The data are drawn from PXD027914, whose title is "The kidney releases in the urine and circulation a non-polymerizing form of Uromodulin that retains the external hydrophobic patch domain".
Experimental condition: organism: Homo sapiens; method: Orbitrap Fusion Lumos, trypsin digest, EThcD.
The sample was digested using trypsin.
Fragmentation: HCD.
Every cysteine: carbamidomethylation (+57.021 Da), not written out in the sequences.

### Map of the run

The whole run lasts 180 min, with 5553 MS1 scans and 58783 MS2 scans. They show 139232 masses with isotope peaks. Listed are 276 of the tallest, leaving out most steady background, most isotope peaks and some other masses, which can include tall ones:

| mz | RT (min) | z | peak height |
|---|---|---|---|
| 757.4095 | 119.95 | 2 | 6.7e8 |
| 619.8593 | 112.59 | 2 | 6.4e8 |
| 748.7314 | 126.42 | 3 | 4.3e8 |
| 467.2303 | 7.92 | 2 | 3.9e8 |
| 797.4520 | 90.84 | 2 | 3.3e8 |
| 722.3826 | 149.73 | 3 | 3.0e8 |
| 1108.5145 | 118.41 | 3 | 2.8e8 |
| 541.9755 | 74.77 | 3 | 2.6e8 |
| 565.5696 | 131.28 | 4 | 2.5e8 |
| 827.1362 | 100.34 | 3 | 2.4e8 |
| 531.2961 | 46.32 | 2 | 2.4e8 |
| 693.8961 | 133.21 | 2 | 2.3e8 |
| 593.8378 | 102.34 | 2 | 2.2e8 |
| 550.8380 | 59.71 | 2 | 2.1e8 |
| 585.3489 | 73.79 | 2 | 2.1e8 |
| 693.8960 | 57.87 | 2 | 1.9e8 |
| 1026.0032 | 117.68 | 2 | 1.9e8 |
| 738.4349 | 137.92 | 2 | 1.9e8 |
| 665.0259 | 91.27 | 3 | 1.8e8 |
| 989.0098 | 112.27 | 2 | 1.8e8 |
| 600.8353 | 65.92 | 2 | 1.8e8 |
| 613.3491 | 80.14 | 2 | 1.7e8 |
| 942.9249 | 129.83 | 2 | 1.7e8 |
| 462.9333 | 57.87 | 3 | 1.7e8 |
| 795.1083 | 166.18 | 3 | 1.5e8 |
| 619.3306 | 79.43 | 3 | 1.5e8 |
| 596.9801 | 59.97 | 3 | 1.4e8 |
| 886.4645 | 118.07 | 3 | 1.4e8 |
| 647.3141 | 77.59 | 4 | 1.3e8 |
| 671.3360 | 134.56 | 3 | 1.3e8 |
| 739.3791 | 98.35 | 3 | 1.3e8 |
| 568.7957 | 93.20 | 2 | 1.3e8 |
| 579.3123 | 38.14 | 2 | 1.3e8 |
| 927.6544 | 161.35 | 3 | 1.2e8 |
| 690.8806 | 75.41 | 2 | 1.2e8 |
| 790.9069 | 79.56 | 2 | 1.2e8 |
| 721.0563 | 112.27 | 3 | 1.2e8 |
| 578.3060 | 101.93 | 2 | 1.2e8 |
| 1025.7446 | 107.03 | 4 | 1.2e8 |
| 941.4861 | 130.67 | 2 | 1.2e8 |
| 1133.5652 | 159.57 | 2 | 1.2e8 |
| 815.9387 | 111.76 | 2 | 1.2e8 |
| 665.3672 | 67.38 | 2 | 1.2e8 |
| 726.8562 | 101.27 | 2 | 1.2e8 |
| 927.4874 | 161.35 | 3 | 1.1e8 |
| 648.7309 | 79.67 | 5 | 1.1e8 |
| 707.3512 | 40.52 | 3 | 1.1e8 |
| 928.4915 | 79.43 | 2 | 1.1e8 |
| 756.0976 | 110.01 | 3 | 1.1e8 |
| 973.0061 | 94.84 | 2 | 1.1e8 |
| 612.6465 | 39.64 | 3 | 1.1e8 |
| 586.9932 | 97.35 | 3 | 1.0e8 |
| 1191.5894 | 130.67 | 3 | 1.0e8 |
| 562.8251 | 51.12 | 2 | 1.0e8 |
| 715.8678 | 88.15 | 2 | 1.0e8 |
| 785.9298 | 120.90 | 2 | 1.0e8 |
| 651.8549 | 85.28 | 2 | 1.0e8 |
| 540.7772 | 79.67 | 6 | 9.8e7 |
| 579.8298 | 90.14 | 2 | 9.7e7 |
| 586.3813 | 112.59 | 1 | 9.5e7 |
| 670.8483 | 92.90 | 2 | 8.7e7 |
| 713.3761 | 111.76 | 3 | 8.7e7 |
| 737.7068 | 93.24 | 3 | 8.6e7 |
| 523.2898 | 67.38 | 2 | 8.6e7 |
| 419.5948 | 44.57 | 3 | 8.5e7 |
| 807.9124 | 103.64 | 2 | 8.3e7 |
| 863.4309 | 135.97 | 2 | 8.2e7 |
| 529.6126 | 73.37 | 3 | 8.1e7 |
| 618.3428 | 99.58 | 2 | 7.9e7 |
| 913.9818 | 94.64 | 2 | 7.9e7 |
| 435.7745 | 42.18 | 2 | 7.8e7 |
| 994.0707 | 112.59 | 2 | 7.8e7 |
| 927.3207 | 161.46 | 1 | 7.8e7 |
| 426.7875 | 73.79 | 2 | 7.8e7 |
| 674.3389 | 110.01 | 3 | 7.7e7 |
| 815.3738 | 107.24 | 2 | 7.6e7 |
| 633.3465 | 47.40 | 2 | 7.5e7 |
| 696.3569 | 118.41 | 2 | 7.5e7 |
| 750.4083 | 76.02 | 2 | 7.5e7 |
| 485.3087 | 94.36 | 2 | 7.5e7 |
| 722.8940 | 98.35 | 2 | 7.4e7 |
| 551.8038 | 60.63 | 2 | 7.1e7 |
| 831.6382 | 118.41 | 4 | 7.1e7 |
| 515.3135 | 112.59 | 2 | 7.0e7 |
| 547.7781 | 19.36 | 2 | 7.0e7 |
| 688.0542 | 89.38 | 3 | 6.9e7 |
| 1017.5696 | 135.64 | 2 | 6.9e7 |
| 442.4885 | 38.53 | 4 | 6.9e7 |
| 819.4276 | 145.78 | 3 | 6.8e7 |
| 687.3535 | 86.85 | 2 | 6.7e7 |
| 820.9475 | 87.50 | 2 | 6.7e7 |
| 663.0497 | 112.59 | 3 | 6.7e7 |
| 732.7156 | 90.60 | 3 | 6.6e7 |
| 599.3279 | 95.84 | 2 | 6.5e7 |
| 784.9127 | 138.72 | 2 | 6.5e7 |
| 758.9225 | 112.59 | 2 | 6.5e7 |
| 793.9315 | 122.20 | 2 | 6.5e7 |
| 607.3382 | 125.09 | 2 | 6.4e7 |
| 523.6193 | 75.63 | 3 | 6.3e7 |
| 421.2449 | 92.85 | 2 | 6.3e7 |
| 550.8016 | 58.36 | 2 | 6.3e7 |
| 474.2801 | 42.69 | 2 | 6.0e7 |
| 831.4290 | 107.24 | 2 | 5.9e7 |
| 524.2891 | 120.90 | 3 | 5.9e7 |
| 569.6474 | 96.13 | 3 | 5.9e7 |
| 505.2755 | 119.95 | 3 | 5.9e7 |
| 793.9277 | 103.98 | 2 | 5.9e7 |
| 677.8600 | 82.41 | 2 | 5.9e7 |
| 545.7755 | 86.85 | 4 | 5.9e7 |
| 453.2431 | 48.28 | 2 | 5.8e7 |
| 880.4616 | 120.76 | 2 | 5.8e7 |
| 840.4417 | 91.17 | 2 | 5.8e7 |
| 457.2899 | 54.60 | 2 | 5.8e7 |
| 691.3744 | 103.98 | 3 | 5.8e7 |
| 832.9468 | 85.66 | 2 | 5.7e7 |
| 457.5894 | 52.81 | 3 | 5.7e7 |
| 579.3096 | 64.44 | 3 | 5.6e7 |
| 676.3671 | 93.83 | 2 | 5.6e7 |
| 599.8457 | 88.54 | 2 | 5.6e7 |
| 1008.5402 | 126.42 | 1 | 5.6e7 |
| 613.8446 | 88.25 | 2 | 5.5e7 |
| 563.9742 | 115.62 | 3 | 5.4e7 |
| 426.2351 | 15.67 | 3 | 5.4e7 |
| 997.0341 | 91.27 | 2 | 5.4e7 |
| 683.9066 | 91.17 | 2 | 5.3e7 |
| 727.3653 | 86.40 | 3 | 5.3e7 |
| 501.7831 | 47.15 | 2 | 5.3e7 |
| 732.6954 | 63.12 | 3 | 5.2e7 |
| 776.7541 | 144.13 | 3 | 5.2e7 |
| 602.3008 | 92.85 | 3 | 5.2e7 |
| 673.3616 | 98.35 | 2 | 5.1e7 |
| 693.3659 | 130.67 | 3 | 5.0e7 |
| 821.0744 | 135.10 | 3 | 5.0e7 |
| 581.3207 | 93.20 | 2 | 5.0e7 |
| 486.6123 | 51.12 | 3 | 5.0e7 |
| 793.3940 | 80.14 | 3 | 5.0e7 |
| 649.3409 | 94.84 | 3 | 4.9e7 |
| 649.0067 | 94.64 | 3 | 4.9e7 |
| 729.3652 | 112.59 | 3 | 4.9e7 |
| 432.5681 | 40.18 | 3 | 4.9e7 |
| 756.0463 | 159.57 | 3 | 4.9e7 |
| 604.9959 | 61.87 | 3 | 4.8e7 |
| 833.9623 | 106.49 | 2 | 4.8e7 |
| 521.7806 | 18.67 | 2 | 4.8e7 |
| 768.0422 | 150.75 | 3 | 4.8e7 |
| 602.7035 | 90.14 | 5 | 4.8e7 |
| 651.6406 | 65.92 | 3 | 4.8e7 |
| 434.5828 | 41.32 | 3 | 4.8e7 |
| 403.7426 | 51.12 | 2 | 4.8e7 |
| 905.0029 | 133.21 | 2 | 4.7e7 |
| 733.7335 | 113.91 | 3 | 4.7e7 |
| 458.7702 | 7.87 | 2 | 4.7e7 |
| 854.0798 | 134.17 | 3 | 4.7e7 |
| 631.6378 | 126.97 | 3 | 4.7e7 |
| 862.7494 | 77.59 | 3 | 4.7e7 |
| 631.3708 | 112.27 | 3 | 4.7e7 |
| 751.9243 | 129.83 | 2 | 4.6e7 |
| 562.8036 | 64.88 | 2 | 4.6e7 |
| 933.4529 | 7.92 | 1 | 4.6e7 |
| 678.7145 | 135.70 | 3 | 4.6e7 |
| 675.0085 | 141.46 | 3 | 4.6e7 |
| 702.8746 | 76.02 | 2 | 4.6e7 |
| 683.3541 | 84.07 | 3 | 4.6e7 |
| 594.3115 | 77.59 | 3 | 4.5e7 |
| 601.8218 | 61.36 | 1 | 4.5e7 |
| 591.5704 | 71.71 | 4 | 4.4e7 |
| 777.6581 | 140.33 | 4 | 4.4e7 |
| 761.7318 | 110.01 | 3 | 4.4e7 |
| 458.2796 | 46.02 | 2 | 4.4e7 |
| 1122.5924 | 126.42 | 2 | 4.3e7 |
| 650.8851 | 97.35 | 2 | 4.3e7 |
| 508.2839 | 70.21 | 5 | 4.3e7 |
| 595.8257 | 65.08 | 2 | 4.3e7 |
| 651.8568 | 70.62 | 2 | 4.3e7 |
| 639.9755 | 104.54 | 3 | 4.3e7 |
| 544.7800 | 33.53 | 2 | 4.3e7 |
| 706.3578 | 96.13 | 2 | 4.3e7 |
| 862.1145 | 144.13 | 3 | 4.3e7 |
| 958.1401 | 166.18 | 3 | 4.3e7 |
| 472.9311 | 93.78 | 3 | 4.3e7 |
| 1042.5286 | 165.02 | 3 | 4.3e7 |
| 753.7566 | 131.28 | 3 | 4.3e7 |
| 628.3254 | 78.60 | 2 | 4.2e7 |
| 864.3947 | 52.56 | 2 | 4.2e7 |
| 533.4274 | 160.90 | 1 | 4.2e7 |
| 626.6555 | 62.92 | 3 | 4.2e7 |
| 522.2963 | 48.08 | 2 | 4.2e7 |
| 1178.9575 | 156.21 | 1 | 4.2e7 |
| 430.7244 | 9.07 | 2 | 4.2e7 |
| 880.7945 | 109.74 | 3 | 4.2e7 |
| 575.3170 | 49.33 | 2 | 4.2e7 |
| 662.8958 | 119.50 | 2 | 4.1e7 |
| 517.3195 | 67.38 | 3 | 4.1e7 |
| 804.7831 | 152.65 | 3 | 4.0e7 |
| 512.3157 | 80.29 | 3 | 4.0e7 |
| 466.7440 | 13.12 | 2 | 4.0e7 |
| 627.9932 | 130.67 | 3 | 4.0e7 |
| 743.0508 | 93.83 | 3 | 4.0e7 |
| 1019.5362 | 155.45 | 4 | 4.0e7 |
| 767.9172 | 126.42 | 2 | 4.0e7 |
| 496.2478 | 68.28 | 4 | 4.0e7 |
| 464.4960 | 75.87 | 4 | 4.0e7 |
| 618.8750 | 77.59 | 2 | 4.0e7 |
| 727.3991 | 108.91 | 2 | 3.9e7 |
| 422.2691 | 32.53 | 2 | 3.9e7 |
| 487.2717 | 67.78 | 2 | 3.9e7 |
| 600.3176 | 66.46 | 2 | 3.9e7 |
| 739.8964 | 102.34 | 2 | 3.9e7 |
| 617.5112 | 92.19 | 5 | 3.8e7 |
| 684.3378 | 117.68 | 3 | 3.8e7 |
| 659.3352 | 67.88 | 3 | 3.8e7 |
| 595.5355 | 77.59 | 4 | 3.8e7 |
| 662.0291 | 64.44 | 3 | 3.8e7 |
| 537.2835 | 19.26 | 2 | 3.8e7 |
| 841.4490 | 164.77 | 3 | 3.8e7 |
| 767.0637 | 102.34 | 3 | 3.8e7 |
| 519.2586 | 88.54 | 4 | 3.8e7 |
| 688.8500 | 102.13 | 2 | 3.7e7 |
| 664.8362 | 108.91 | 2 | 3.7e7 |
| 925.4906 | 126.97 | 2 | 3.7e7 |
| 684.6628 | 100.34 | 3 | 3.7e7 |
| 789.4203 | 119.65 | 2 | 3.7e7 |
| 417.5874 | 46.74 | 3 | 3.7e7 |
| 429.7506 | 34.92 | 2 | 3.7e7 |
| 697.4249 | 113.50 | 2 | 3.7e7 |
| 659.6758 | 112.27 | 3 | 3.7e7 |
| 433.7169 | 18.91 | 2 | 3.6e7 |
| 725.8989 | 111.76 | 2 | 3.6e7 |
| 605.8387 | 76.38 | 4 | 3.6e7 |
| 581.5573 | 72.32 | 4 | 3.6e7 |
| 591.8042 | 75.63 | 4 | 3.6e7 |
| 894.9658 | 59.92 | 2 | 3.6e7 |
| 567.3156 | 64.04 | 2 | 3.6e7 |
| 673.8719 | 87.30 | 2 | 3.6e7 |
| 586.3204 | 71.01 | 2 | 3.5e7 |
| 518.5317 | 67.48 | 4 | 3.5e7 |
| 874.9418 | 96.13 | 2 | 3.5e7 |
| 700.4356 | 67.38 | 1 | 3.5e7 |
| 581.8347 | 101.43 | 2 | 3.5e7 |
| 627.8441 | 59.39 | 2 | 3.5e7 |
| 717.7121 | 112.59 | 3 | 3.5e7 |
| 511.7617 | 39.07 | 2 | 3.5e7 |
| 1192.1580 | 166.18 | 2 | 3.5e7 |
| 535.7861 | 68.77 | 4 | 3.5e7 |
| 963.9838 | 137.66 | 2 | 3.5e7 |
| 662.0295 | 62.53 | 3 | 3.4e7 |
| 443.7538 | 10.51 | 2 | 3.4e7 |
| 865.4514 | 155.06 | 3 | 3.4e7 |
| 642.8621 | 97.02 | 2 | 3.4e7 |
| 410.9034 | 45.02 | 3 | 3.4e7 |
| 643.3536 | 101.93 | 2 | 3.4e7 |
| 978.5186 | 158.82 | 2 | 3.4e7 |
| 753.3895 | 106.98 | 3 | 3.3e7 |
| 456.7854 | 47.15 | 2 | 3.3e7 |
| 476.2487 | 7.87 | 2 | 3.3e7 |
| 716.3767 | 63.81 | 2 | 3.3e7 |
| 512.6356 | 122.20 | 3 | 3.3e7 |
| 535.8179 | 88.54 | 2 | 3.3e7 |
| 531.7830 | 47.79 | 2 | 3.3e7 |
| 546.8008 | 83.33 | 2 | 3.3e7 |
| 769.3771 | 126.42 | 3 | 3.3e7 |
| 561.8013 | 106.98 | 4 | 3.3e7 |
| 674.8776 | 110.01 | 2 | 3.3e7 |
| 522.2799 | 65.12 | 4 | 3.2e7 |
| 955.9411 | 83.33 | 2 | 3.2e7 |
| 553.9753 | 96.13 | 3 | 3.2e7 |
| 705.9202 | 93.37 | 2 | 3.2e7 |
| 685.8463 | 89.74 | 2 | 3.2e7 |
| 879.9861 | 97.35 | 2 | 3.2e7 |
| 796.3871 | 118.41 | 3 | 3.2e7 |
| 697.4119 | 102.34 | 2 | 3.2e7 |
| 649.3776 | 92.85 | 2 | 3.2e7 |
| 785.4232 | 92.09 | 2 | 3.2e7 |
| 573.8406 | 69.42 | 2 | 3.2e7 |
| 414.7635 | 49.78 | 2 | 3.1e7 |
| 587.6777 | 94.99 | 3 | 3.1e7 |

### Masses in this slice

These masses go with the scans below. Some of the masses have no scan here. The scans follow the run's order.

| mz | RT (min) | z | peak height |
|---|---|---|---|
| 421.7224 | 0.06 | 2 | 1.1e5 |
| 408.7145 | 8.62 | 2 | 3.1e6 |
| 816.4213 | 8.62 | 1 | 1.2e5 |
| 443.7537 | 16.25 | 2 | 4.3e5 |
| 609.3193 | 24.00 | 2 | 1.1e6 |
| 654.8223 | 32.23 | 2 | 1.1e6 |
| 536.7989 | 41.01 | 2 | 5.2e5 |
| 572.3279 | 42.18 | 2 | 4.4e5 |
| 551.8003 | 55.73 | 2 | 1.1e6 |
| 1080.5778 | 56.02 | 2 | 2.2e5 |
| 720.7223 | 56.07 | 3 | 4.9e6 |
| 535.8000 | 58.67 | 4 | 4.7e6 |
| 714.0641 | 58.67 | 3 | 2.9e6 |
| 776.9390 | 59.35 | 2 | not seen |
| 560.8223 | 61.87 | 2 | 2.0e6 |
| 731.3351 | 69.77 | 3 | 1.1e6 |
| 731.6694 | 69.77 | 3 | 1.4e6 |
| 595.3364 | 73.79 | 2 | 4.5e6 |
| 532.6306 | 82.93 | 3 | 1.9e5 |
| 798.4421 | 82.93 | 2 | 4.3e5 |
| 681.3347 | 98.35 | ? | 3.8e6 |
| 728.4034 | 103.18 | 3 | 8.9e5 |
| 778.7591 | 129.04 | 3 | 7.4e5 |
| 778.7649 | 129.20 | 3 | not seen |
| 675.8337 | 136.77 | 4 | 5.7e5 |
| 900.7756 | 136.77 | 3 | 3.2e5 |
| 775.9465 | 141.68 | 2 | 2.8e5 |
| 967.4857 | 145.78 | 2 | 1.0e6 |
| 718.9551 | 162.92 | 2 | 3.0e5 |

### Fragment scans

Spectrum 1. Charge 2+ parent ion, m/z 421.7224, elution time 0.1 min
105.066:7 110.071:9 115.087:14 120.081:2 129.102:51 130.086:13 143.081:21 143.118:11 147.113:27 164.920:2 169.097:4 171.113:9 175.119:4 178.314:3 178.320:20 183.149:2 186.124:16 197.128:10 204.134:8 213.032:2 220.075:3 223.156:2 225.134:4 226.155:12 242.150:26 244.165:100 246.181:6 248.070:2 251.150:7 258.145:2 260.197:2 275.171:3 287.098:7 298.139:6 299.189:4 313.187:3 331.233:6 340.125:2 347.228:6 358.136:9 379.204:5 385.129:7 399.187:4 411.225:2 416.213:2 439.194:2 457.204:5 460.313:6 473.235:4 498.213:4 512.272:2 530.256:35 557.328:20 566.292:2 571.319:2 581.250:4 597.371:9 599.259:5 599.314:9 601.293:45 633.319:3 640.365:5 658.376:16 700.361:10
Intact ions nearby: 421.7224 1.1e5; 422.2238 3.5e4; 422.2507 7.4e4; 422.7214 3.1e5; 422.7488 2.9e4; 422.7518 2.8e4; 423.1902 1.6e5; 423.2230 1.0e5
Peak labels:
ion	m/z
y1	147.113
y2	244.165
y4	416.213
y5	473.235
y6	530.256
y7	601.293
y8	700.361
b2	143.081
b3	242.150
b4	313.187
y1-H2O	129.102
y1-NH3	130.086
y2-H2O	226.155
y4-NH3	399.187
a2	115.087
internal-AV-CO	143.118
internal-AV	171.113
internal-GGGD	287.098
Potential peptides:
1. AAVAGGGDPK (prob. 99%)
Likely also present: SCHITVK, charge 2, m/z 422.72; its peaks: y2 246.181, b2 248.070, y3 347.228, b3 385.129, y4 460.313, b4 498.213, y5 597.371, b5 599.259

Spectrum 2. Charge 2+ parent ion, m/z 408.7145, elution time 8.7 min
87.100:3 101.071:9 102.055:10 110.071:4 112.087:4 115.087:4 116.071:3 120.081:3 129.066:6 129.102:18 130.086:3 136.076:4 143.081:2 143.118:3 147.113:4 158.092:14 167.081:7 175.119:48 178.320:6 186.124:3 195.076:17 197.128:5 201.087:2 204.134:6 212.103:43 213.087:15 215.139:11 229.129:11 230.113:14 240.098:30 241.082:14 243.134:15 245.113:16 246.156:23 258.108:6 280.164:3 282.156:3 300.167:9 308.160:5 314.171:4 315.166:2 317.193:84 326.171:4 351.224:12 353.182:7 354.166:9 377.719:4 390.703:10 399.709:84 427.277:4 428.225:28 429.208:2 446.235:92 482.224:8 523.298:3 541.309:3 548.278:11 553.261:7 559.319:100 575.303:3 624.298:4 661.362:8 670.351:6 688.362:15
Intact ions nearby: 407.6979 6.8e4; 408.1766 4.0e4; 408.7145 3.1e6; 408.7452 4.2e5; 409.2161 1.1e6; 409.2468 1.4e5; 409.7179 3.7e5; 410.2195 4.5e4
Peak labels:
ion	m/z
y1	175.119
y2	246.156
y3	317.193
y4	446.235
y5	559.319
y5²⁺	280.164
y6	688.362
b2	258.108
y1-NH3	158.092
y2-NH3	229.129
y3-NH3	300.167
y4-H2O	428.225
y4-NH3	429.208
y5-H2O	541.309
y6-H2O	670.351
b2-H2O	240.098
b2-NH3	241.082
b3-H2O	353.182
b3-NH3	354.166
b4-H2O	482.224
b5-H2O	553.261
b6-H2O	624.298
a1	101.071
a2	230.113
precursor-H2O²⁺	399.709
internal-AA-CO	115.087
internal-AA	143.081
internal-EA	201.087
internal-EL-CO	215.139
internal-EL	243.134
internal-LEA	314.171
immonium E	102.055
immonium R-NH3	112.087
Potential peptides:
1. QELEAAR (prob. 99%)

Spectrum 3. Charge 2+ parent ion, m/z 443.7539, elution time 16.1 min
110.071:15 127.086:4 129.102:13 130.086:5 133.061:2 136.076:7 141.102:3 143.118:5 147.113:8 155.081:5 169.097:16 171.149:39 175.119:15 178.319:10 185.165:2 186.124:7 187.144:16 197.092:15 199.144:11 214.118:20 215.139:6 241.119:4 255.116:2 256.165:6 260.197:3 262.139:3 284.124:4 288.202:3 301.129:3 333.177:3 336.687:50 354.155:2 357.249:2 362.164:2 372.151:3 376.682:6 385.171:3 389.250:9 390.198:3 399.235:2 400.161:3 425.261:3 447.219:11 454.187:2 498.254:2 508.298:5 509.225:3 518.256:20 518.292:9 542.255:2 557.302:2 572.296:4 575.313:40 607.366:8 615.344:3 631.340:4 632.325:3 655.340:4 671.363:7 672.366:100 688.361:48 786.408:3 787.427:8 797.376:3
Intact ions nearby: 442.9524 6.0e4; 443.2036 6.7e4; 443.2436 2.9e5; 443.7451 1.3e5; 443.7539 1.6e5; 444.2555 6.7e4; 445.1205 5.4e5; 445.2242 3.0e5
Peak labels:
ion	m/z
y1	147.113
y2	262.139
y3	333.177
y4	390.198
y5	447.219
y6	518.256
y7	631.340
y8	688.361
y9	787.427
b2	199.144
b3	256.165
y1-H2O	129.102
y1-NH3	130.086
a2	171.149
Potential peptides:
1. VVGIAGGADK (prob. 99%)

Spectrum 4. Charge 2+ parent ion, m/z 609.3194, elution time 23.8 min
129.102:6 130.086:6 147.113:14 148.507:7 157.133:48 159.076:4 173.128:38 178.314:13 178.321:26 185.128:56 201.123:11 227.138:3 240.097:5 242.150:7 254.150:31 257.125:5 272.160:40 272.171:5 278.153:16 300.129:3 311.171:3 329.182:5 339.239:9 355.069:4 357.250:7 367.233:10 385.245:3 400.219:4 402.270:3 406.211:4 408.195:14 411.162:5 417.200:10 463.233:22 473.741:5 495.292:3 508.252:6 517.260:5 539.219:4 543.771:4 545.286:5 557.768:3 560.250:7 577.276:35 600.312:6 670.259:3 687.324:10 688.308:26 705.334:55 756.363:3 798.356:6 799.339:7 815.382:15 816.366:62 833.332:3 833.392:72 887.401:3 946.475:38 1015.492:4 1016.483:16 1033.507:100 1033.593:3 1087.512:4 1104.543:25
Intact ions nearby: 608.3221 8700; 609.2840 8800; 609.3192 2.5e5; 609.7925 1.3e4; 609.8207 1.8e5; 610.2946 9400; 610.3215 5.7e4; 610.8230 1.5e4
Peak labels: -
Potential peptides: no peptide assigned

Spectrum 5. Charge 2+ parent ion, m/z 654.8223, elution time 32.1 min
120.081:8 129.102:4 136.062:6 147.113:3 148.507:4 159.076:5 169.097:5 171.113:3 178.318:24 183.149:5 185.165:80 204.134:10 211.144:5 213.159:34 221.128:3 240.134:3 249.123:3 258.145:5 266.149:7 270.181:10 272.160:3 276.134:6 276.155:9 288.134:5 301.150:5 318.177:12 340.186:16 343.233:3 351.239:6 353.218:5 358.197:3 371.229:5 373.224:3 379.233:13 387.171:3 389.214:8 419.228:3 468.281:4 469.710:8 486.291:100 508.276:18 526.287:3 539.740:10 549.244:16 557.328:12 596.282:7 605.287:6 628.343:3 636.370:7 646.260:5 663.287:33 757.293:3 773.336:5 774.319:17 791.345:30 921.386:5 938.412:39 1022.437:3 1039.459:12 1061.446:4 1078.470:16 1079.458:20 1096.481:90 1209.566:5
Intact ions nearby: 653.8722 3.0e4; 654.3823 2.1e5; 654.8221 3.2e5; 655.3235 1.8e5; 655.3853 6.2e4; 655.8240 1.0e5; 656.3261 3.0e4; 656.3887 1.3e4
Peak labels:
ion	m/z
y1	147.113
y2	204.134
y3	318.177
y4	389.214
y5	549.244
y6	663.287
y7	791.345
y8	938.412
y8²⁺	469.710
y9	1039.459
y10	1096.481
y11	1209.566
y11²⁺	605.287
b2	213.159
b3	270.181
b4	371.229
y1-H2O	129.102
y3-NH3	301.150
y6-NH3	646.260
y7-NH3	774.319
y8-NH3	921.386
y9-NH3	1022.437
y10-H2O	1078.470
y10-NH3	1079.458
y10-H2O²⁺	539.740
y11-H2O²⁺	596.282
b4-H2O	353.218
b6-H2O	628.343
a2	185.165
a4	343.233
internal-GT	159.076
internal-LG	171.113
internal-TF-CO	221.128
internal-TF	249.123
internal-LGT	272.160
internal-FQ	276.134
internal-LGTF	419.228
immonium F	120.081
Potential peptides:
1. VLGTFQNCANGK (prob. 99%)

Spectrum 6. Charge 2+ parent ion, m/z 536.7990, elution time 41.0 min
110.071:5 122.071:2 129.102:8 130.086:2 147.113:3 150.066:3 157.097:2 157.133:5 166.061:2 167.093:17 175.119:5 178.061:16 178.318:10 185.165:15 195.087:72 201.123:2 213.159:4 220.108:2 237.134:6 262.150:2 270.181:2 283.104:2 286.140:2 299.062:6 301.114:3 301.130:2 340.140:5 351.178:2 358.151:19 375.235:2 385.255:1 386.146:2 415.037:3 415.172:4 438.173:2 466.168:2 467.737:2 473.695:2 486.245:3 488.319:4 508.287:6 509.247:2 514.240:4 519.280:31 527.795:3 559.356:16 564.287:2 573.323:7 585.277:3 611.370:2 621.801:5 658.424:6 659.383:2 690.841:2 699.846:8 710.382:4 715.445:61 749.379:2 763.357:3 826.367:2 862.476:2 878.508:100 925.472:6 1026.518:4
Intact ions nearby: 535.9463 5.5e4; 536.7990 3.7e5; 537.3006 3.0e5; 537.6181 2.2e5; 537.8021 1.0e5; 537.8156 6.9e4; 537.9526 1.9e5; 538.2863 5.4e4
Peak labels:
ion	m/z
y1	175.119
y2	262.150
y3	375.235
y4	488.319
y5	559.356
y6	658.424
y7	715.445
y8	878.508
y9²⁺	508.287
b2	195.087
b3	358.151
b4	415.172
b5	514.240
b6	585.277
b3-H2O	340.140
a2	167.093
a5	486.245
precursor-H2O²⁺	527.795
internal-GV-CO	129.102
internal-GV	157.097
internal-LS	201.123
internal-HY	301.130
immonium H	110.071
Potential peptides:
1. GHYGVALLSR (prob. 75%)
2. GHYGVAILSR (prob. 25%)
I/L variants: identical fragment masses.
Likely also present: LVGVDTTSQHPESLK, charge 3, m/z 537.62; its peaks: y1 147.113, b2 213.159, b3 270.181, y5 573.323, y6 710.382, y8 925.472, y9 1026.518

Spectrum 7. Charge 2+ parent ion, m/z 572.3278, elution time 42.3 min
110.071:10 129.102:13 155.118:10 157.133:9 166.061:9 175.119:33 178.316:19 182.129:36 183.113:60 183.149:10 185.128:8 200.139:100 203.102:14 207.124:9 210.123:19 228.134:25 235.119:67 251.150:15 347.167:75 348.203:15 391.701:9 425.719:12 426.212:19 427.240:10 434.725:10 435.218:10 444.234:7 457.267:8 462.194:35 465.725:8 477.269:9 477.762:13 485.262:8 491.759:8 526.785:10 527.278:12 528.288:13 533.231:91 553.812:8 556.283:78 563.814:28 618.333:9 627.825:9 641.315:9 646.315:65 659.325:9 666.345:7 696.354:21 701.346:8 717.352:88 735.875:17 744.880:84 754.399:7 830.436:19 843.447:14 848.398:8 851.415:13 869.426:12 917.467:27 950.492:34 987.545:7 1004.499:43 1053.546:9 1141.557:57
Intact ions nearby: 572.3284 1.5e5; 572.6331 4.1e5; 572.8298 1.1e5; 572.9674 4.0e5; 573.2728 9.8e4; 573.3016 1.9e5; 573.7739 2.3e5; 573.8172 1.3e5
Peak labels:
ion	m/z
y1	175.119
y9	987.545
precursor-NH3²⁺	563.814
Potential peptides:
1. RLEAEGLLSR (prob. 25%)

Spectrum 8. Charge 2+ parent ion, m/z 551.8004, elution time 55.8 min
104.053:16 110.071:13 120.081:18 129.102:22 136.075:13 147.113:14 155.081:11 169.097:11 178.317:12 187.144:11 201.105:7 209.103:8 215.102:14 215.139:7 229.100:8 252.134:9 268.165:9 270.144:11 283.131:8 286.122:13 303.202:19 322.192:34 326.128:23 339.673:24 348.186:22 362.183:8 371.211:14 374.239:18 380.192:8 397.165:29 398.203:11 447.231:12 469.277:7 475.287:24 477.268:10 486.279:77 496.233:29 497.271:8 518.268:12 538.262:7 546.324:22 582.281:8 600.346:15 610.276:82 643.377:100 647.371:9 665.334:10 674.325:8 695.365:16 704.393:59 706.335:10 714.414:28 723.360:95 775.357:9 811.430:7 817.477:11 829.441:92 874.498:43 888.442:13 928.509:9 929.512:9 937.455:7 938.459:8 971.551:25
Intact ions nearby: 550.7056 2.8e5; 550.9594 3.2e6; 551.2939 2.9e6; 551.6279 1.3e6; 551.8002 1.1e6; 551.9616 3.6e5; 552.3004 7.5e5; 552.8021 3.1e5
Peak labels:
ion	m/z
y1	147.113
y5	477.268
y7	647.371
y8	704.393
y9	817.477
y10	874.498
y11	971.551
y11²⁺	486.279
b2	229.100
b3	286.122
y1-H2O	129.102
a2	201.105
internal-PGI	268.165
immonium M	104.053
Potential peptides:
1. MPGIGGLGATTK (prob. 99%)

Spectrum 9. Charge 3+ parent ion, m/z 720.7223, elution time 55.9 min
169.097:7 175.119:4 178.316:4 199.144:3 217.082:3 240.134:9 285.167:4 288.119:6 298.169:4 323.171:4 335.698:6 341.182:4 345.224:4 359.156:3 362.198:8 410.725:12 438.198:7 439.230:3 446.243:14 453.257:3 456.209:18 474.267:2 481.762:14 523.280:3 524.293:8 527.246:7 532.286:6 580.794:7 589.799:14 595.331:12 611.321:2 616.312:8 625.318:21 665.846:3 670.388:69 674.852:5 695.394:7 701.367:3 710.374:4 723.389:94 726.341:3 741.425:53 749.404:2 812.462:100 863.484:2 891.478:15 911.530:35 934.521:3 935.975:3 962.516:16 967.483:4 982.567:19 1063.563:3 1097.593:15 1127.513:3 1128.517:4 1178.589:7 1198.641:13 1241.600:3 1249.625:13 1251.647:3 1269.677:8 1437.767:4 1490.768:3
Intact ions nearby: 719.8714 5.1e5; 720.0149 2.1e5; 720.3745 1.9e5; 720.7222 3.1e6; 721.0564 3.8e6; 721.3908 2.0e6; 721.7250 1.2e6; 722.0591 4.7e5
Peak labels:
ion	m/z
y1	175.119
y3	345.224
y4	474.267
y6	670.388
y6²⁺	335.698
y7	741.425
y8	812.462
y9	911.530
y10	982.567
y11	1097.593
y12	1198.641
y13	1269.677
y15	1437.767
b2	285.167
b4	453.257
b5	524.293
b6	595.331
b6²⁺	298.169
b7	723.389
b7²⁺	362.198
b8²⁺	410.725
b9	891.478
b9²⁺	446.243
b10	962.516
b10²⁺	481.762
b11	1063.563
b11²⁺	532.286
b12	1178.589
b12²⁺	589.799
b13	1249.625
b13²⁺	625.318
b14²⁺	674.852
b15²⁺	710.374
b16	1490.768
b11-H2O²⁺	523.280
b12-H2O²⁺	580.794
b13-H2O²⁺	616.312
b14-H2O²⁺	665.846
b15-H2O²⁺	701.367
a7	695.394
a9	863.484
a10	934.521
internal-PA	169.097
internal-TD	217.082
internal-PAA	240.134
internal-ATD	288.119
internal-PAAT	341.182
internal-AATD	359.156
internal-PAAAQ	439.230
internal-PAATD	456.209
internal-PAATDA	527.246
Potential peptides:
1. RQPAAAQPAATDAVAAPVEAVR (prob. 99%)

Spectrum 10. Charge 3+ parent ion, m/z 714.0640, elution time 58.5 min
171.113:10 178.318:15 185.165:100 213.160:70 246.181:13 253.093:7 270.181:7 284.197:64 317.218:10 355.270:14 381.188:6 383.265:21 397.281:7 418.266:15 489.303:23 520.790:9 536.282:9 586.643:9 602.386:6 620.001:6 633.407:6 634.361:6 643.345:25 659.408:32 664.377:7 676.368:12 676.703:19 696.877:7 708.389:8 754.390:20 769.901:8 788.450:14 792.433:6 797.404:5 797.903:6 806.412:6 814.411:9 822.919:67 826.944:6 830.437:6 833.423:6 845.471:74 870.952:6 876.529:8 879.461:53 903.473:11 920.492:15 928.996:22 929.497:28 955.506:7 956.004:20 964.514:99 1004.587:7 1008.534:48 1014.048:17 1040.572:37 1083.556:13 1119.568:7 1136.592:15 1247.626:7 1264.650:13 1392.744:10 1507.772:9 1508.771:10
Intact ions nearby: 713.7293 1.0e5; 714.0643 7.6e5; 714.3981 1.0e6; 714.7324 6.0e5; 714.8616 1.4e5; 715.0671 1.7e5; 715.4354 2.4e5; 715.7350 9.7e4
Peak labels:
ion	m/z
y2	246.181
y3	317.218
y4	418.266
y5	489.303
y6	602.386
y7	659.408
y8	788.450
y9	845.471
y10	1008.534
y11	1136.592
y12	1264.650
y13	1392.744
y13²⁺	696.877
y14	1507.772
y14²⁺	754.390
y15²⁺	822.919
y16²⁺	879.461
y17²⁺	928.996
y18²⁺	964.514
y18³⁺	643.345
y19²⁺	1014.048
y19³⁺	676.368
b2	213.160
b3	284.197
b4	383.265
b6	633.407
b8	876.529
b9	1004.587
b14²⁺	769.901
y11-NH3	1119.568
y12-NH3	1247.626
y15-NH3²⁺	814.411
y16-NH3²⁺	870.952
y18-H2O²⁺	955.506
y18-NH3²⁺	956.004
b17-H2O²⁺	903.473
a2	185.165
a4	355.270
precursor-NH3³⁺	708.389
internal-VA	171.113
internal-HD	253.093
internal-VAV	270.181
internal-HDK	381.188
y19³⁺ iso1	676.703
y17²⁺ iso1	929.497
y14 iso1	1508.771
Potential peptides:
1. IVAVLHDKQQYGEGIATAVK (prob. 99%)

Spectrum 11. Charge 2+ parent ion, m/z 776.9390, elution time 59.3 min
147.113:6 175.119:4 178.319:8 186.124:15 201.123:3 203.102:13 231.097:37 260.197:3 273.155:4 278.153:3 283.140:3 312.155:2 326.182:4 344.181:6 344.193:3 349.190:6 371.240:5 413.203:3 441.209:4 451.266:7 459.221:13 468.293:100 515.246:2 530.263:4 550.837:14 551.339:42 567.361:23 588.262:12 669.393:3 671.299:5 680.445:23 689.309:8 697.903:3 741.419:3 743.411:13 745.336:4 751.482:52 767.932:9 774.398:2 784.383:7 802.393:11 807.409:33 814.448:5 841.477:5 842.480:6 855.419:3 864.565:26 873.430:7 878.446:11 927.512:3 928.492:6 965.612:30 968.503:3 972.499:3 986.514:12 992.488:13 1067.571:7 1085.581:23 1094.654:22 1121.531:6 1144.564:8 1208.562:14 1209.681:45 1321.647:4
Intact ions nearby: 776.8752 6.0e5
Peak labels:
ion	m/z
y1	175.119
y3	371.240
y4	468.293
y5	567.361
y6	680.445
y7	751.482
y8	864.565
y9	965.612
y10	1094.654
y11	1209.681
y12²⁺	669.393
y13²⁺	697.903
y14²⁺	741.419
b4	344.193
b5	459.221
b6	588.262
b7	689.309
b8	802.393
b9	873.430
b10	986.514
b11	1085.581
y4-NH3	451.266
b4-H2O	326.182
b5-H2O	441.209
b7-H2O	671.299
b8-H2O	784.383
b9-H2O	855.419
b10-H2O	968.503
b11-H2O	1067.571
a8	774.398
precursor-H2O²⁺	767.932
internal-GK	186.124
internal-ET-CO	203.102
internal-ET	231.097
internal-SGK	273.155
internal-ETI	344.181
Potential peptides:
1. ASGKDETIALVPPVR (prob. 99%)

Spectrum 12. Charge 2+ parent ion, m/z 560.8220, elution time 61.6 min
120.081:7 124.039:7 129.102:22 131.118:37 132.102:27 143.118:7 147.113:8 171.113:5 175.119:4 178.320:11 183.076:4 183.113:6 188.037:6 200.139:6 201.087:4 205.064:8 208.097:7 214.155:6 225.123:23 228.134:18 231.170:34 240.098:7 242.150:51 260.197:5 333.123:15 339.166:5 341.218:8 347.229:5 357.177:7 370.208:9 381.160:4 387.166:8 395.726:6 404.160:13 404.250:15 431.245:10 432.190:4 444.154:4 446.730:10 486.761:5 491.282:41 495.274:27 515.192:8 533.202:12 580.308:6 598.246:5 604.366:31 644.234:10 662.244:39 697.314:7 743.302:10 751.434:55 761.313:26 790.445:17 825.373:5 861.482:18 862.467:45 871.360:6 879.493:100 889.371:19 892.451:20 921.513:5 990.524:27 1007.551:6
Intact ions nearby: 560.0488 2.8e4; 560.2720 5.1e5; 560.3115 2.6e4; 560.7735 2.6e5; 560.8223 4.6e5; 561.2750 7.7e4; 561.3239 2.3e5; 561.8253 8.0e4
Peak labels:
ion	m/z
y1	147.113
y2	260.197
y3	347.229
y4	404.250
y5	491.282
y6	604.366
y7	751.434
y8	879.493
y9	1007.551
b2	242.150
b3	370.208
y1-H2O	129.102
y8-H2O	861.482
y8-NH3	862.467
y8-H2O²⁺	431.245
y9-NH3	990.524
y9-H2O²⁺	495.274
b2-NH3	225.123
a2	214.155
immonium F	120.081
Potential peptides:
1. LQQFLSGSLK (prob. 99%)
Likely also present: GM(ox)QAEEVQVI, charge 2, m/z 560.27; its peaks: y1 132.102, b2 205.064, y2 231.170, b3 333.123, b4 404.160, b5 533.202, b6 662.244, b7 761.313, b8 889.371

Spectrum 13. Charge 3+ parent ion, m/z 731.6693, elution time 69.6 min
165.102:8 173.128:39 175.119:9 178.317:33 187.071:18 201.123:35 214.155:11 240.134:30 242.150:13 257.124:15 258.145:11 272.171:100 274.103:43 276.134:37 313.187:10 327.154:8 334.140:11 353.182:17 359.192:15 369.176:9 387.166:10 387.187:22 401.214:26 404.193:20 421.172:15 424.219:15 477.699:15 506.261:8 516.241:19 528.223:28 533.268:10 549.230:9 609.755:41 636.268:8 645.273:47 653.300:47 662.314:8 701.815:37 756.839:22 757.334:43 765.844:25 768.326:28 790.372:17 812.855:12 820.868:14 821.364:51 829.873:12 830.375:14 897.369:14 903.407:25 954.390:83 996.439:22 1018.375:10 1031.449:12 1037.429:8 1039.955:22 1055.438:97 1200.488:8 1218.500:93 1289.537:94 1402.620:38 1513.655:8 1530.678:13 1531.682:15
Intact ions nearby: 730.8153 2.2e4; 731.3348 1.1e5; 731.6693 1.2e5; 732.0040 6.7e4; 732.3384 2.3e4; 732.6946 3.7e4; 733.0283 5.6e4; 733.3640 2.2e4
Peak labels:
ion	m/z
y1	175.119
y2	272.171
y3	401.214
y4	516.241
y5	653.300
y5²⁺	327.154
y6	768.326
y7	897.369
y8	954.390
y8²⁺	477.699
y9	1055.438
y9²⁺	528.223
y10	1218.500
y10²⁺	609.755
y11	1289.537
y11²⁺	645.273
y12	1402.620
y12²⁺	701.815
y13	1530.678
y13²⁺	765.844
y14²⁺	829.873
y15²⁺	903.407
y17²⁺	996.439
y18²⁺	1039.955
b2	201.123
b3	258.145
b4	387.187
b6	662.314
b7	790.372
y5-NH3	636.268
y9-H2O	1037.429
y10-H2O	1200.488
y13-NH3	1513.655
y13-H2O²⁺	756.839
y13-NH3²⁺	757.334
y14-H2O²⁺	820.868
y14-NH3²⁺	821.364
y18-NH3²⁺	1031.449
b3-H2O	240.134
b4-H2O	369.176
a2	173.128
a4	359.192
internal-GE	187.071
internal-QL-CO	214.155
internal-QL	242.150
internal-QQ	257.124
internal-SGE	274.103
internal-FQ	276.134
internal-QLA	313.187
internal-GEF	334.140
internal-FQQ	404.193
internal-SGEF	421.172
y14²⁺ iso1	830.375
y13 iso1	1531.682
Potential peptides:
1. LSGEFQQLAYTGEDHDEPR selected as M+1 (prob. 99%)

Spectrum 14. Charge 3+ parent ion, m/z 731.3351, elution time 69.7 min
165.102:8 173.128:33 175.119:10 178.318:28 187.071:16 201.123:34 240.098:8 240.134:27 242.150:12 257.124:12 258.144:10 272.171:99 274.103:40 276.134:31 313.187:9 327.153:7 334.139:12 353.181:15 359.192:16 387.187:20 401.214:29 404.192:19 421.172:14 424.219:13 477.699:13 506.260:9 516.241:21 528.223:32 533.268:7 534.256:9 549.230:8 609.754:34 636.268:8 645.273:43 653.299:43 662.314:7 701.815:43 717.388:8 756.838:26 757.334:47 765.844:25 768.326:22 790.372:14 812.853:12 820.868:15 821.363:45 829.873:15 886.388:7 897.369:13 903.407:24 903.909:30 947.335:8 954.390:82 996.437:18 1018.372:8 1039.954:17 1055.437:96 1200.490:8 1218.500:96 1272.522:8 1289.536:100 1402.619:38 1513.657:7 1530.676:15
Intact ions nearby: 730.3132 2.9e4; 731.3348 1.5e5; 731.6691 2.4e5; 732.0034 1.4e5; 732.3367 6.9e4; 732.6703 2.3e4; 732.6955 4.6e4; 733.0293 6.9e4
Peak labels:
ion	m/z
y1	175.119
y2	272.171
y3	401.214
y4	516.241
y5	653.299
y5²⁺	327.153
y6	768.326
y7	897.369
y8	954.390
y8²⁺	477.699
y9	1055.437
y9²⁺	528.223
y10	1218.500
y10²⁺	609.754
y11	1289.536
y11²⁺	645.273
y12	1402.619
y12²⁺	701.815
y13	1530.676
y13²⁺	765.844
y14²⁺	829.873
y15²⁺	903.407
y17²⁺	996.437
y18²⁺	1039.954
b2	201.123
b3	258.144
b4	387.187
b5	534.256
b6	662.314
b7	790.372
y5-NH3	636.268
y10-H2O	1200.490
y11-NH3	1272.522
y13-NH3	1513.657
y13-H2O²⁺	756.838
y13-NH3²⁺	757.334
y14-H2O²⁺	820.868
y14-NH3²⁺	821.363
b3-H2O	240.134
a2	173.128
a4	359.192
a5	506.260
internal-GE	187.071
internal-QL	242.150
internal-QQ	257.124
internal-SGE	274.103
internal-FQ	276.134
internal-QLA	313.187
internal-GEF	334.139
internal-FQQ	404.192
internal-SGEF	421.172
y15²⁺ iso1	903.909
Potential peptides:
1. LSGEFQQLAYTGEDHDEPR (prob. 99%)

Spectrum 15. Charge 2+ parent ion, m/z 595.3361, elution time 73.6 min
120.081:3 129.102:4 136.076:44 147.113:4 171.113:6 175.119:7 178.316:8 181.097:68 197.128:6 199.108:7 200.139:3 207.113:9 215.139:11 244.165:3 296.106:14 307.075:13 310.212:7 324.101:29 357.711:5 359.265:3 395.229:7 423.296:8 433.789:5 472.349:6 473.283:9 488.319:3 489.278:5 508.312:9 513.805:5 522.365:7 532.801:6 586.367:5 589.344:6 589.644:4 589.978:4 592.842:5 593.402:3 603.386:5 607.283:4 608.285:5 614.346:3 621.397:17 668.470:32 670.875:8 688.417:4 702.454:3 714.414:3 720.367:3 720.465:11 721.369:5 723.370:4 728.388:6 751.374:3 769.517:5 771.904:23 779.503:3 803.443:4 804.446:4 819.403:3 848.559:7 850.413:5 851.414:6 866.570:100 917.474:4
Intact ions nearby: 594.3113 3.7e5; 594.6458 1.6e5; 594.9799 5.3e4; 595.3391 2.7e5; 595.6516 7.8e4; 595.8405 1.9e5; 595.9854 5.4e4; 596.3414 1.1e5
Peak labels:
ion	m/z
y1	147.113
y3	359.265
y4	472.349
y6	668.470
y7	769.517
y8	866.570
y8²⁺	433.789
y9²⁺	513.805
b2	324.101
y1-H2O	129.102
y8-H2O	848.559
a2	296.106
internal-PT-CO	171.113
internal-PT-H2O	181.097
internal-PV	197.128
internal-PT	199.108
internal-PVL	310.212
internal-PTPV	395.229
internal-PVLL	423.296
internal-PTPVL	508.312
internal-PVLLV	522.365
internal-PTPVLL	621.397
immonium Y	136.076
Potential peptides:
1. YCPTPVLLVK (prob. 99%)

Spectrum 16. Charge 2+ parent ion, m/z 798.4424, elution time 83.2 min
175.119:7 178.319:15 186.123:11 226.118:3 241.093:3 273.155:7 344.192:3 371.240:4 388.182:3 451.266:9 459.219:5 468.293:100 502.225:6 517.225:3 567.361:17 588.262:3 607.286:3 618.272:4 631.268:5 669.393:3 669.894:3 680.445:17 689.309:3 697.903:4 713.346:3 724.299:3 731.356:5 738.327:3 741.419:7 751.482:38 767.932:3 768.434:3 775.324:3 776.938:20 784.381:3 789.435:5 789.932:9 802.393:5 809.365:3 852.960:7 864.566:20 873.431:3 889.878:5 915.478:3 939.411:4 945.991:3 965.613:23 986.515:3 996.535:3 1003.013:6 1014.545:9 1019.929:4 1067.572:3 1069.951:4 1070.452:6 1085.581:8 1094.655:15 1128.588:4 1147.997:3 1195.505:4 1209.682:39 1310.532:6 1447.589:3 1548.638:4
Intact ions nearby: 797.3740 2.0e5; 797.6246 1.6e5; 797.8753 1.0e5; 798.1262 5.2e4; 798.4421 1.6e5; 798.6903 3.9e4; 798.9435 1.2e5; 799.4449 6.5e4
Against scan 11, this peptide measures about 43.01 Da heavier. The peaks in common include scan 11's y7, y8, y9, y10, y11, y12²⁺, y13²⁺ and y14²⁺. Moved by the same mass: scan 11's b5 to 502.225, b6 to 631.268, b11 to 1128.588.
Peak labels:
ion	m/z
y1	175.119
y3	371.240
y4	468.293
y5	567.361
y6	680.445
y7	751.482
y8	864.566
y9	965.613
y10	1094.655
y11	1209.682
y12²⁺	669.393
y13²⁺	697.903
y14²⁺	741.419
b5	502.225
b6	631.268
b11	1128.588
y4-NH3	451.266
b3-H2O	241.093
precursor-H2O²⁺	789.435
precursor-NH3²⁺	789.932
internal-GK	186.123
internal-SGK	273.155
internal-SGKD	388.182
y12²⁺ iso1	669.894
Potential peptides:
1. (carb)-ASGKDETIALVPPVR (prob. 90%)

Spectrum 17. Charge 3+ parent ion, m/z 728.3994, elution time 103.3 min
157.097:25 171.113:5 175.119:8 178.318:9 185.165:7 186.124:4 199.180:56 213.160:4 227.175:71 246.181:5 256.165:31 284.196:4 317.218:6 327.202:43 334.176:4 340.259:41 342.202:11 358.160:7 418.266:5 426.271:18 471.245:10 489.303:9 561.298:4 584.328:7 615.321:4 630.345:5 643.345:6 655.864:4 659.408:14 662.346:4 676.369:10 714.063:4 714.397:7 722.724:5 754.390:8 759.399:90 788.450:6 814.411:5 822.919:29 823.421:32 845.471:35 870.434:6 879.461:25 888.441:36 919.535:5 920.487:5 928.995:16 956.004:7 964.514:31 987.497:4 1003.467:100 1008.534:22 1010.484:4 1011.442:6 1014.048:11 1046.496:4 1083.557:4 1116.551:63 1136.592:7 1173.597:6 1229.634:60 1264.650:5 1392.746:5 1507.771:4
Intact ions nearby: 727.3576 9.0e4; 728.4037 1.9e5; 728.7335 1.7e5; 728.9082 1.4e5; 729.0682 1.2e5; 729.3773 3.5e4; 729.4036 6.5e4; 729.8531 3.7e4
Against scan 10, this peptide measures about 43.01 Da heavier. The peaks in common include that scan's y14²⁺, y15²⁺, y16²⁺, y17²⁺, y18²⁺, y18³⁺, y19²⁺ and y19³⁺. Shifted by that mass: that scan's b2 to 256.165, b3 to 327.202, b4 to 426.271, b8 to 919.535.
Peak labels:
ion	m/z
y2	246.181
y3	317.218
y4	418.266
y5	489.303
y7	659.408
y8	788.450
y9	845.471
y10	1008.534
y11	1136.592
y12	1264.650
y13	1392.746
y14	1507.771
y14²⁺	754.390
y15²⁺	822.919
y16²⁺	879.461
y17²⁺	928.995
y18²⁺	964.514
y18³⁺	643.345
y19²⁺	1014.048
y19³⁺	676.369
b1	157.097
b2	256.165
b3	327.202
b4	426.271
b8	919.535
y15-NH3²⁺	814.411
y17-NH3²⁺	920.487
y18-NH3²⁺	956.004
precursor-NH3³⁺	722.724
internal-AVL	284.196
y15²⁺ iso1	823.421
Potential peptides:
1. (carb)-IVAVLHDKQQYGEGIATAVK (prob. 85%)

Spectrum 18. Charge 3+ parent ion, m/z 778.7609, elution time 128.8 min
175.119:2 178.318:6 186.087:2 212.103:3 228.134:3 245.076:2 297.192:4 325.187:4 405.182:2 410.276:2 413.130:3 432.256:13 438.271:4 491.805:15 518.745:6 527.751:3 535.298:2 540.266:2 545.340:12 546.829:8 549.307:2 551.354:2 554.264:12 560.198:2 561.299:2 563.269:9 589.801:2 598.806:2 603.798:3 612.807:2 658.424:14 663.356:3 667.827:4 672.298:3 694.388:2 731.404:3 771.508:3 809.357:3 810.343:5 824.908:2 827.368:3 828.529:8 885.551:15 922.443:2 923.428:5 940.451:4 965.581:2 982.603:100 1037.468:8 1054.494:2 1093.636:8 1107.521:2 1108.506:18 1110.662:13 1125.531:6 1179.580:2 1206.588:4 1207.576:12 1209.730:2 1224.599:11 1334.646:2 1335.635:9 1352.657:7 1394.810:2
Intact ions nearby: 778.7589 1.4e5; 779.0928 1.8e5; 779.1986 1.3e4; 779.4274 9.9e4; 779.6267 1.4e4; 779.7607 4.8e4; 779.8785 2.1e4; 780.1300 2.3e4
Peak labels:
ion	m/z
y1	175.119
y4	432.256
y5	545.340
y6	658.424
y7	771.508
y8	828.529
y9	885.551
y10	982.603
y10²⁺	491.805
y11	1110.662
y12	1209.730
y14	1394.810
b2	186.087
b7	827.368
b8	940.451
b9	1054.494
b9²⁺	527.751
b10	1125.531
b10²⁺	563.269
b11	1224.599
b11²⁺	612.807
b12	1352.657
y10-NH3	965.581
y11-NH3	1093.636
y11-H2O²⁺	546.829
b4-NH3	413.130
b5-NH3	560.198
b6-H2O	672.298
b7-H2O	809.357
b7-NH3	810.343
b7-H2O²⁺	405.182
b8-H2O	922.443
b8-NH3	923.428
b9-NH3	1037.468
b9-H2O²⁺	518.745
b10-H2O	1107.521
b10-NH3	1108.506
b10-H2O²⁺	554.264
b11-H2O	1206.588
b11-NH3	1207.576
b11-H2O²⁺	603.798
b12-H2O	1334.646
b12-NH3	1335.635
b12-H2O²⁺	667.827
internal-PGG	212.103
internal-IN	228.134
internal-DE	245.076
internal-VQP	325.187
internal-PGGLL	438.271
internal-PGGLLI	551.354
Potential peptides:
1. QGDEFIHINAVQPGGLLIGVTR (prob. 99%)

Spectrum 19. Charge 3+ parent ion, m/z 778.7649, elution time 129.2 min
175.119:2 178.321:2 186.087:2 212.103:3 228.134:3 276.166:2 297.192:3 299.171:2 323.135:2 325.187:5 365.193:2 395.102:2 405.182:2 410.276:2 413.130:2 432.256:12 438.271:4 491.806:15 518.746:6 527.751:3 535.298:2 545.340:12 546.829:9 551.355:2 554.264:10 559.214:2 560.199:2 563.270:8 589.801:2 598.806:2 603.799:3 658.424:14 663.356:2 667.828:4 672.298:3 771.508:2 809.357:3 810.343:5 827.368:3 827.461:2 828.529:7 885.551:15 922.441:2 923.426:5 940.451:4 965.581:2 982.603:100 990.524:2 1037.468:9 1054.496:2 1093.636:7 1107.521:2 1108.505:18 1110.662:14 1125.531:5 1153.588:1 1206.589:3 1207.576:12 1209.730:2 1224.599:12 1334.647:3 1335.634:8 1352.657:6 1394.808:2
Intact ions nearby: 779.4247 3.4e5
Same precursor as scan 18 and at about the same time. The peaks in common include scan 18's y7, y8, y9, y10, y10²⁺, y11, y12 and y14.
Peak labels:
ion	m/z
y1	175.119
y2	276.166
y4	432.256
y5	545.340
y6	658.424
y7	771.508
y8	828.529
y9	885.551
y10	982.603
y10²⁺	491.806
y11	1110.662
y12	1209.730
y14	1394.808
b2	186.087
b7	827.368
b8	940.451
b9	1054.496
b9²⁺	527.751
b10	1125.531
b10²⁺	563.270
b11	1224.599
b12	1352.657
y10-NH3	965.581
y11-NH3	1093.636
y11-H2O²⁺	546.829
b4-NH3	413.130
b5-H2O	559.214
b5-NH3	560.199
b6-H2O	672.298
b7-H2O	809.357
b7-NH3	810.343
b7-H2O²⁺	405.182
b8-H2O	922.441
b8-NH3	923.426
b9-NH3	1037.468
b9-H2O²⁺	518.746
b10-H2O	1107.521
b10-NH3	1108.505
b10-H2O²⁺	554.264
b11-H2O	1206.589
b11-NH3	1207.576
b11-H2O²⁺	603.799
b12-H2O	1334.647
b12-NH3	1335.634
b12-H2O²⁺	667.828
internal-PGG	212.103
internal-IN	228.134
internal-INA	299.171
internal-VQP	325.187
internal-HIN	365.193
internal-PGGLL	438.271
internal-PGGLLI	551.355
Potential peptides:
1. QGDEFIHINAVQPGGLLIGVTR (prob. 90%)

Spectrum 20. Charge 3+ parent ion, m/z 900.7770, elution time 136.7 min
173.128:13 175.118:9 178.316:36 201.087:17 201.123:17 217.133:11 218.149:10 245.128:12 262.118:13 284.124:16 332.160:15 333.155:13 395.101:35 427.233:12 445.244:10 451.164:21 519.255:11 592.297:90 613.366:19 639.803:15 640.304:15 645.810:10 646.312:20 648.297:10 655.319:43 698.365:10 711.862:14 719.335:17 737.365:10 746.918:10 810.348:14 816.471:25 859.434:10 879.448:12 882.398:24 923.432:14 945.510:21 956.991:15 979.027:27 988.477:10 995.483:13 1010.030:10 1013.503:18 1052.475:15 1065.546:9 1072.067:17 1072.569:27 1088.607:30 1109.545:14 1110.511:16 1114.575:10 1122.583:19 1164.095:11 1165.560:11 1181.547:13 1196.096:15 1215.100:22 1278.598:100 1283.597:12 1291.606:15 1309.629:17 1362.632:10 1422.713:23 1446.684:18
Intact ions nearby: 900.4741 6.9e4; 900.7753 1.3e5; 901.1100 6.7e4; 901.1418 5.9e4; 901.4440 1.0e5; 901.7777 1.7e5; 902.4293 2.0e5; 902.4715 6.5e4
Peak labels:
ion	m/z
y2	218.149
y4	519.255
y5	648.297
y6	719.335
y7	882.398
y8	995.483
y9	1110.511
y10	1181.547
y11	1278.598
y11²⁺	639.803
b2	201.087
b7	879.448
b11	1309.629
b11²⁺	655.319
b12	1422.713
b12²⁺	711.862
y2-NH3	201.123
b11-H2O²⁺	646.312
internal-PAD	284.124
y11²⁺ iso1	640.304
Potential peptides:
1. EALKWNHGPFEIPADIYAEWDAK (prob. 99%)

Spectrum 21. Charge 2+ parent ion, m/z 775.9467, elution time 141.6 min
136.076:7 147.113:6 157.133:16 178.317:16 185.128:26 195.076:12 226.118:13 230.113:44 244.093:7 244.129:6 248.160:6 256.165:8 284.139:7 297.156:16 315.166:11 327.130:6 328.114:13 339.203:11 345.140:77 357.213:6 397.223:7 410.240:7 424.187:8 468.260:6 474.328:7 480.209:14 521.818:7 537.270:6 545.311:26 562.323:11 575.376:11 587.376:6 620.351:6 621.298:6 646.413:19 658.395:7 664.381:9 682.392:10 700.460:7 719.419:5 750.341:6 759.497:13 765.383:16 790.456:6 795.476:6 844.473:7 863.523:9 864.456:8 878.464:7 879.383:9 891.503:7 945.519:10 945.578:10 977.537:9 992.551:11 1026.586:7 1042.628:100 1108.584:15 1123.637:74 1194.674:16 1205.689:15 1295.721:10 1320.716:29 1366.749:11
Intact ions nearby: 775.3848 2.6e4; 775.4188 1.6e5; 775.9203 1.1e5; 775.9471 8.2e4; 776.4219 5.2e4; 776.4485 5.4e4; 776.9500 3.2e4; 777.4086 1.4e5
Peak labels:
ion	m/z
y1	147.113
y5	587.376
y6	700.460
y7	863.523
y8	1026.586
y9	1123.637
y9²⁺	562.323
y10	1194.674
y11	1295.721
y12	1366.749
b2	185.128
b3	256.165
b4	357.213
b4-H2O	339.203
b5-H2O	410.240
a2	157.133
internal-AAT-H2O	226.118
internal-AAT	244.129
internal-AATA	315.166
internal-PYY	424.187
internal-PYYI	537.270
internal-PYYILD	765.383
immonium Y	136.076
Potential peptides:
1. IAATAPYYILDLVK (prob. 99%)
Likely also present: TQDYPWLATLLTK, charge 2, m/z 775.42; its peaks: b2 230.113, y2 248.160, b3 345.140, y4 474.328, y5 575.376, y6 646.413, y7 759.497, y8 945.578, y9 1042.628, y10 1205.689, y11 1320.716

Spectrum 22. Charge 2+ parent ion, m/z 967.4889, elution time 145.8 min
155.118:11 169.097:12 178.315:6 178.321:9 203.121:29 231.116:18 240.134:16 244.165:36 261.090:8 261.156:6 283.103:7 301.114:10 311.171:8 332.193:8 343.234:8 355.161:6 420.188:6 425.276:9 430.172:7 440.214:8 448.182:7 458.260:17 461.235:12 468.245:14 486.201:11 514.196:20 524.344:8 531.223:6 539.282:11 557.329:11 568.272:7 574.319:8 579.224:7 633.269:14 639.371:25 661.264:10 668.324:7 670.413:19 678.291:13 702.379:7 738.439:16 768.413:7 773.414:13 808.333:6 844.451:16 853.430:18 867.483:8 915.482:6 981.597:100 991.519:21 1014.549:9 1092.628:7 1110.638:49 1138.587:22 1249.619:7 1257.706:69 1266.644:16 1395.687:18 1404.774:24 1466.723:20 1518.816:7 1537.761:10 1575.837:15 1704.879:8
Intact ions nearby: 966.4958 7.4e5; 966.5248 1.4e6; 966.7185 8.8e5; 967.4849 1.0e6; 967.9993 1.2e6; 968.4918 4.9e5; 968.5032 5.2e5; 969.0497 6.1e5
Peak labels:
ion	m/z
y2	261.156
y3	332.193
y4	461.235
y5	574.319
y6	702.379
y7	773.414
y8	844.451
y9	991.519
y10	1138.587
y11	1266.644
y12	1395.687
y13	1466.723
y14	1537.761
y16²⁺	853.430
b5	468.245
b6	539.282
b7	668.324
y11-NH3	1249.619
internal-PAA	240.134
internal-PAAA	311.171
internal-DPAA	355.161
internal-PAAAE	440.214
internal-PAAAEQ	568.272
Potential peptides:
1. LDPAAAEQFFAAQIEANK (prob. 99%)
Likely also present: VMEGNFFEPTILVDVPK, charge 2, m/z 968.00; its peaks: b2 231.116, y2 244.165, y3 343.234, y4 458.260, b5 531.223, y5 557.329, y6 670.413, b6 678.291, y9 981.597, y10 1110.638, y11 1257.706, y12 1404.774, y13 1518.816, y14 1575.837, y15 1704.879

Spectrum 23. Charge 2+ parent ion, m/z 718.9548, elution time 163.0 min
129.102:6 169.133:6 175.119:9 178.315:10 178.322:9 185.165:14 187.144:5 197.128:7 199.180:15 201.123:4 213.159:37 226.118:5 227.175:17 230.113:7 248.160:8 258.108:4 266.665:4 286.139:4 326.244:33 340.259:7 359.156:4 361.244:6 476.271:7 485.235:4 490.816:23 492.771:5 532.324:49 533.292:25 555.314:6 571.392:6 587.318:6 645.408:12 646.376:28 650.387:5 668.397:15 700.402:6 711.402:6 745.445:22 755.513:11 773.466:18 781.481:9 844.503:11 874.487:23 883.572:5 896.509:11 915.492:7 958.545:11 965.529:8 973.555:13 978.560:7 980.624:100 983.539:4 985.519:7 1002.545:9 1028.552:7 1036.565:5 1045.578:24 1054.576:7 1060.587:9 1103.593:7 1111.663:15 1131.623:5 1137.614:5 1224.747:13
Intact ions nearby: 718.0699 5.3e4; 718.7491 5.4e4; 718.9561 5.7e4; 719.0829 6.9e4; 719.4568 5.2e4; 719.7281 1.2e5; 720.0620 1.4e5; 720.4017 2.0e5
Peak labels:
ion	m/z
y1	175.119
y5	571.392
y7	755.513
y8	883.572
y9	980.624
y9²⁺	490.816
y10	1111.663
y11	1224.747
b2	213.159
b3	326.244
a2	185.165
internal-LLL	340.259
Potential peptides:
1. LVLMPQALGLLLR (prob. 99%)
Likely also present: VPVGTTIIDSATQEVIGDLTK, charge 3, m/z 719.73; its peaks: b2 197.128, y2 248.160, y3 361.244, y4 476.271, y5 533.292, b6 555.314, y6 646.376, b7 668.397, y7 745.445, b8 781.481, y8 874.487, b9 896.509, b10 983.539, y9 1002.545, b11 1054.576, y10 1103.593

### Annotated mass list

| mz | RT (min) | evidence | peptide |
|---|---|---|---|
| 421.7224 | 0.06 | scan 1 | AAVAGGGDPK |
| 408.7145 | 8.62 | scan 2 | QELEAAR |
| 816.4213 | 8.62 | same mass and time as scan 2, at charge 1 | QELEAAR |
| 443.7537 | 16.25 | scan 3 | VVGIAGGADK |
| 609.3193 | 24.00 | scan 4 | unknown |
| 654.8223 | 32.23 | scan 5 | VLGTFQNCANGK |
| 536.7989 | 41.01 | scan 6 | GHYGVALLSR (I or L uncertain) |
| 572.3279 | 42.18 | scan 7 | RLEAEGLLSR (only a guess) |
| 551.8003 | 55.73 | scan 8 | MPGIGGLGATTK |
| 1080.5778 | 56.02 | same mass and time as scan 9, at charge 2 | RQPAAAQPAATDAVAAPVEAVR |
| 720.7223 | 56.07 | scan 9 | RQPAAAQPAATDAVAAPVEAVR |
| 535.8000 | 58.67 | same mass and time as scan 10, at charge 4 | IVAVLHDKQQYGEGIATAVK |
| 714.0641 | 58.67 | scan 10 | IVAVLHDKQQYGEGIATAVK |
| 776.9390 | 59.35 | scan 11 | ASGKDETIALVPPVR |
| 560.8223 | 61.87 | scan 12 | LQQFLSGSLK |
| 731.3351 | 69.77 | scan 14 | LSGEFQQLAYTGEDHDEPR |
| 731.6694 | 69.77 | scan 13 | LSGEFQQLAYTGEDHDEPR selected as M+1 |
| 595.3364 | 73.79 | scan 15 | YCPTPVLLVK |
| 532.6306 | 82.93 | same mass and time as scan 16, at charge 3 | (carb)-ASGKDETIALVPPVR |
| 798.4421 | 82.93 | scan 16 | (carb)-ASGKDETIALVPPVR |
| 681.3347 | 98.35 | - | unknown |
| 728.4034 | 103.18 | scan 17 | (carb)-IVAVLHDKQQYGEGIATAVK |
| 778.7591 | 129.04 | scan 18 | QGDEFIHINAVQPGGLLIGVTR |
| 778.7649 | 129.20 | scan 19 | QGDEFIHINAVQPGGLLIGVTR |
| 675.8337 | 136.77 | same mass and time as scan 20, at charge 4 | EALKWNHGPFEIPADIYAEWDAK |
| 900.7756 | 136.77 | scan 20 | EALKWNHGPFEIPADIYAEWDAK |
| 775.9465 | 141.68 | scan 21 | IAATAPYYILDLVK |
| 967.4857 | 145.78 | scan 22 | LDPAAAEQFFAAQIEANK |
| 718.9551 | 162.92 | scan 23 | LVLMPQALGLLLR |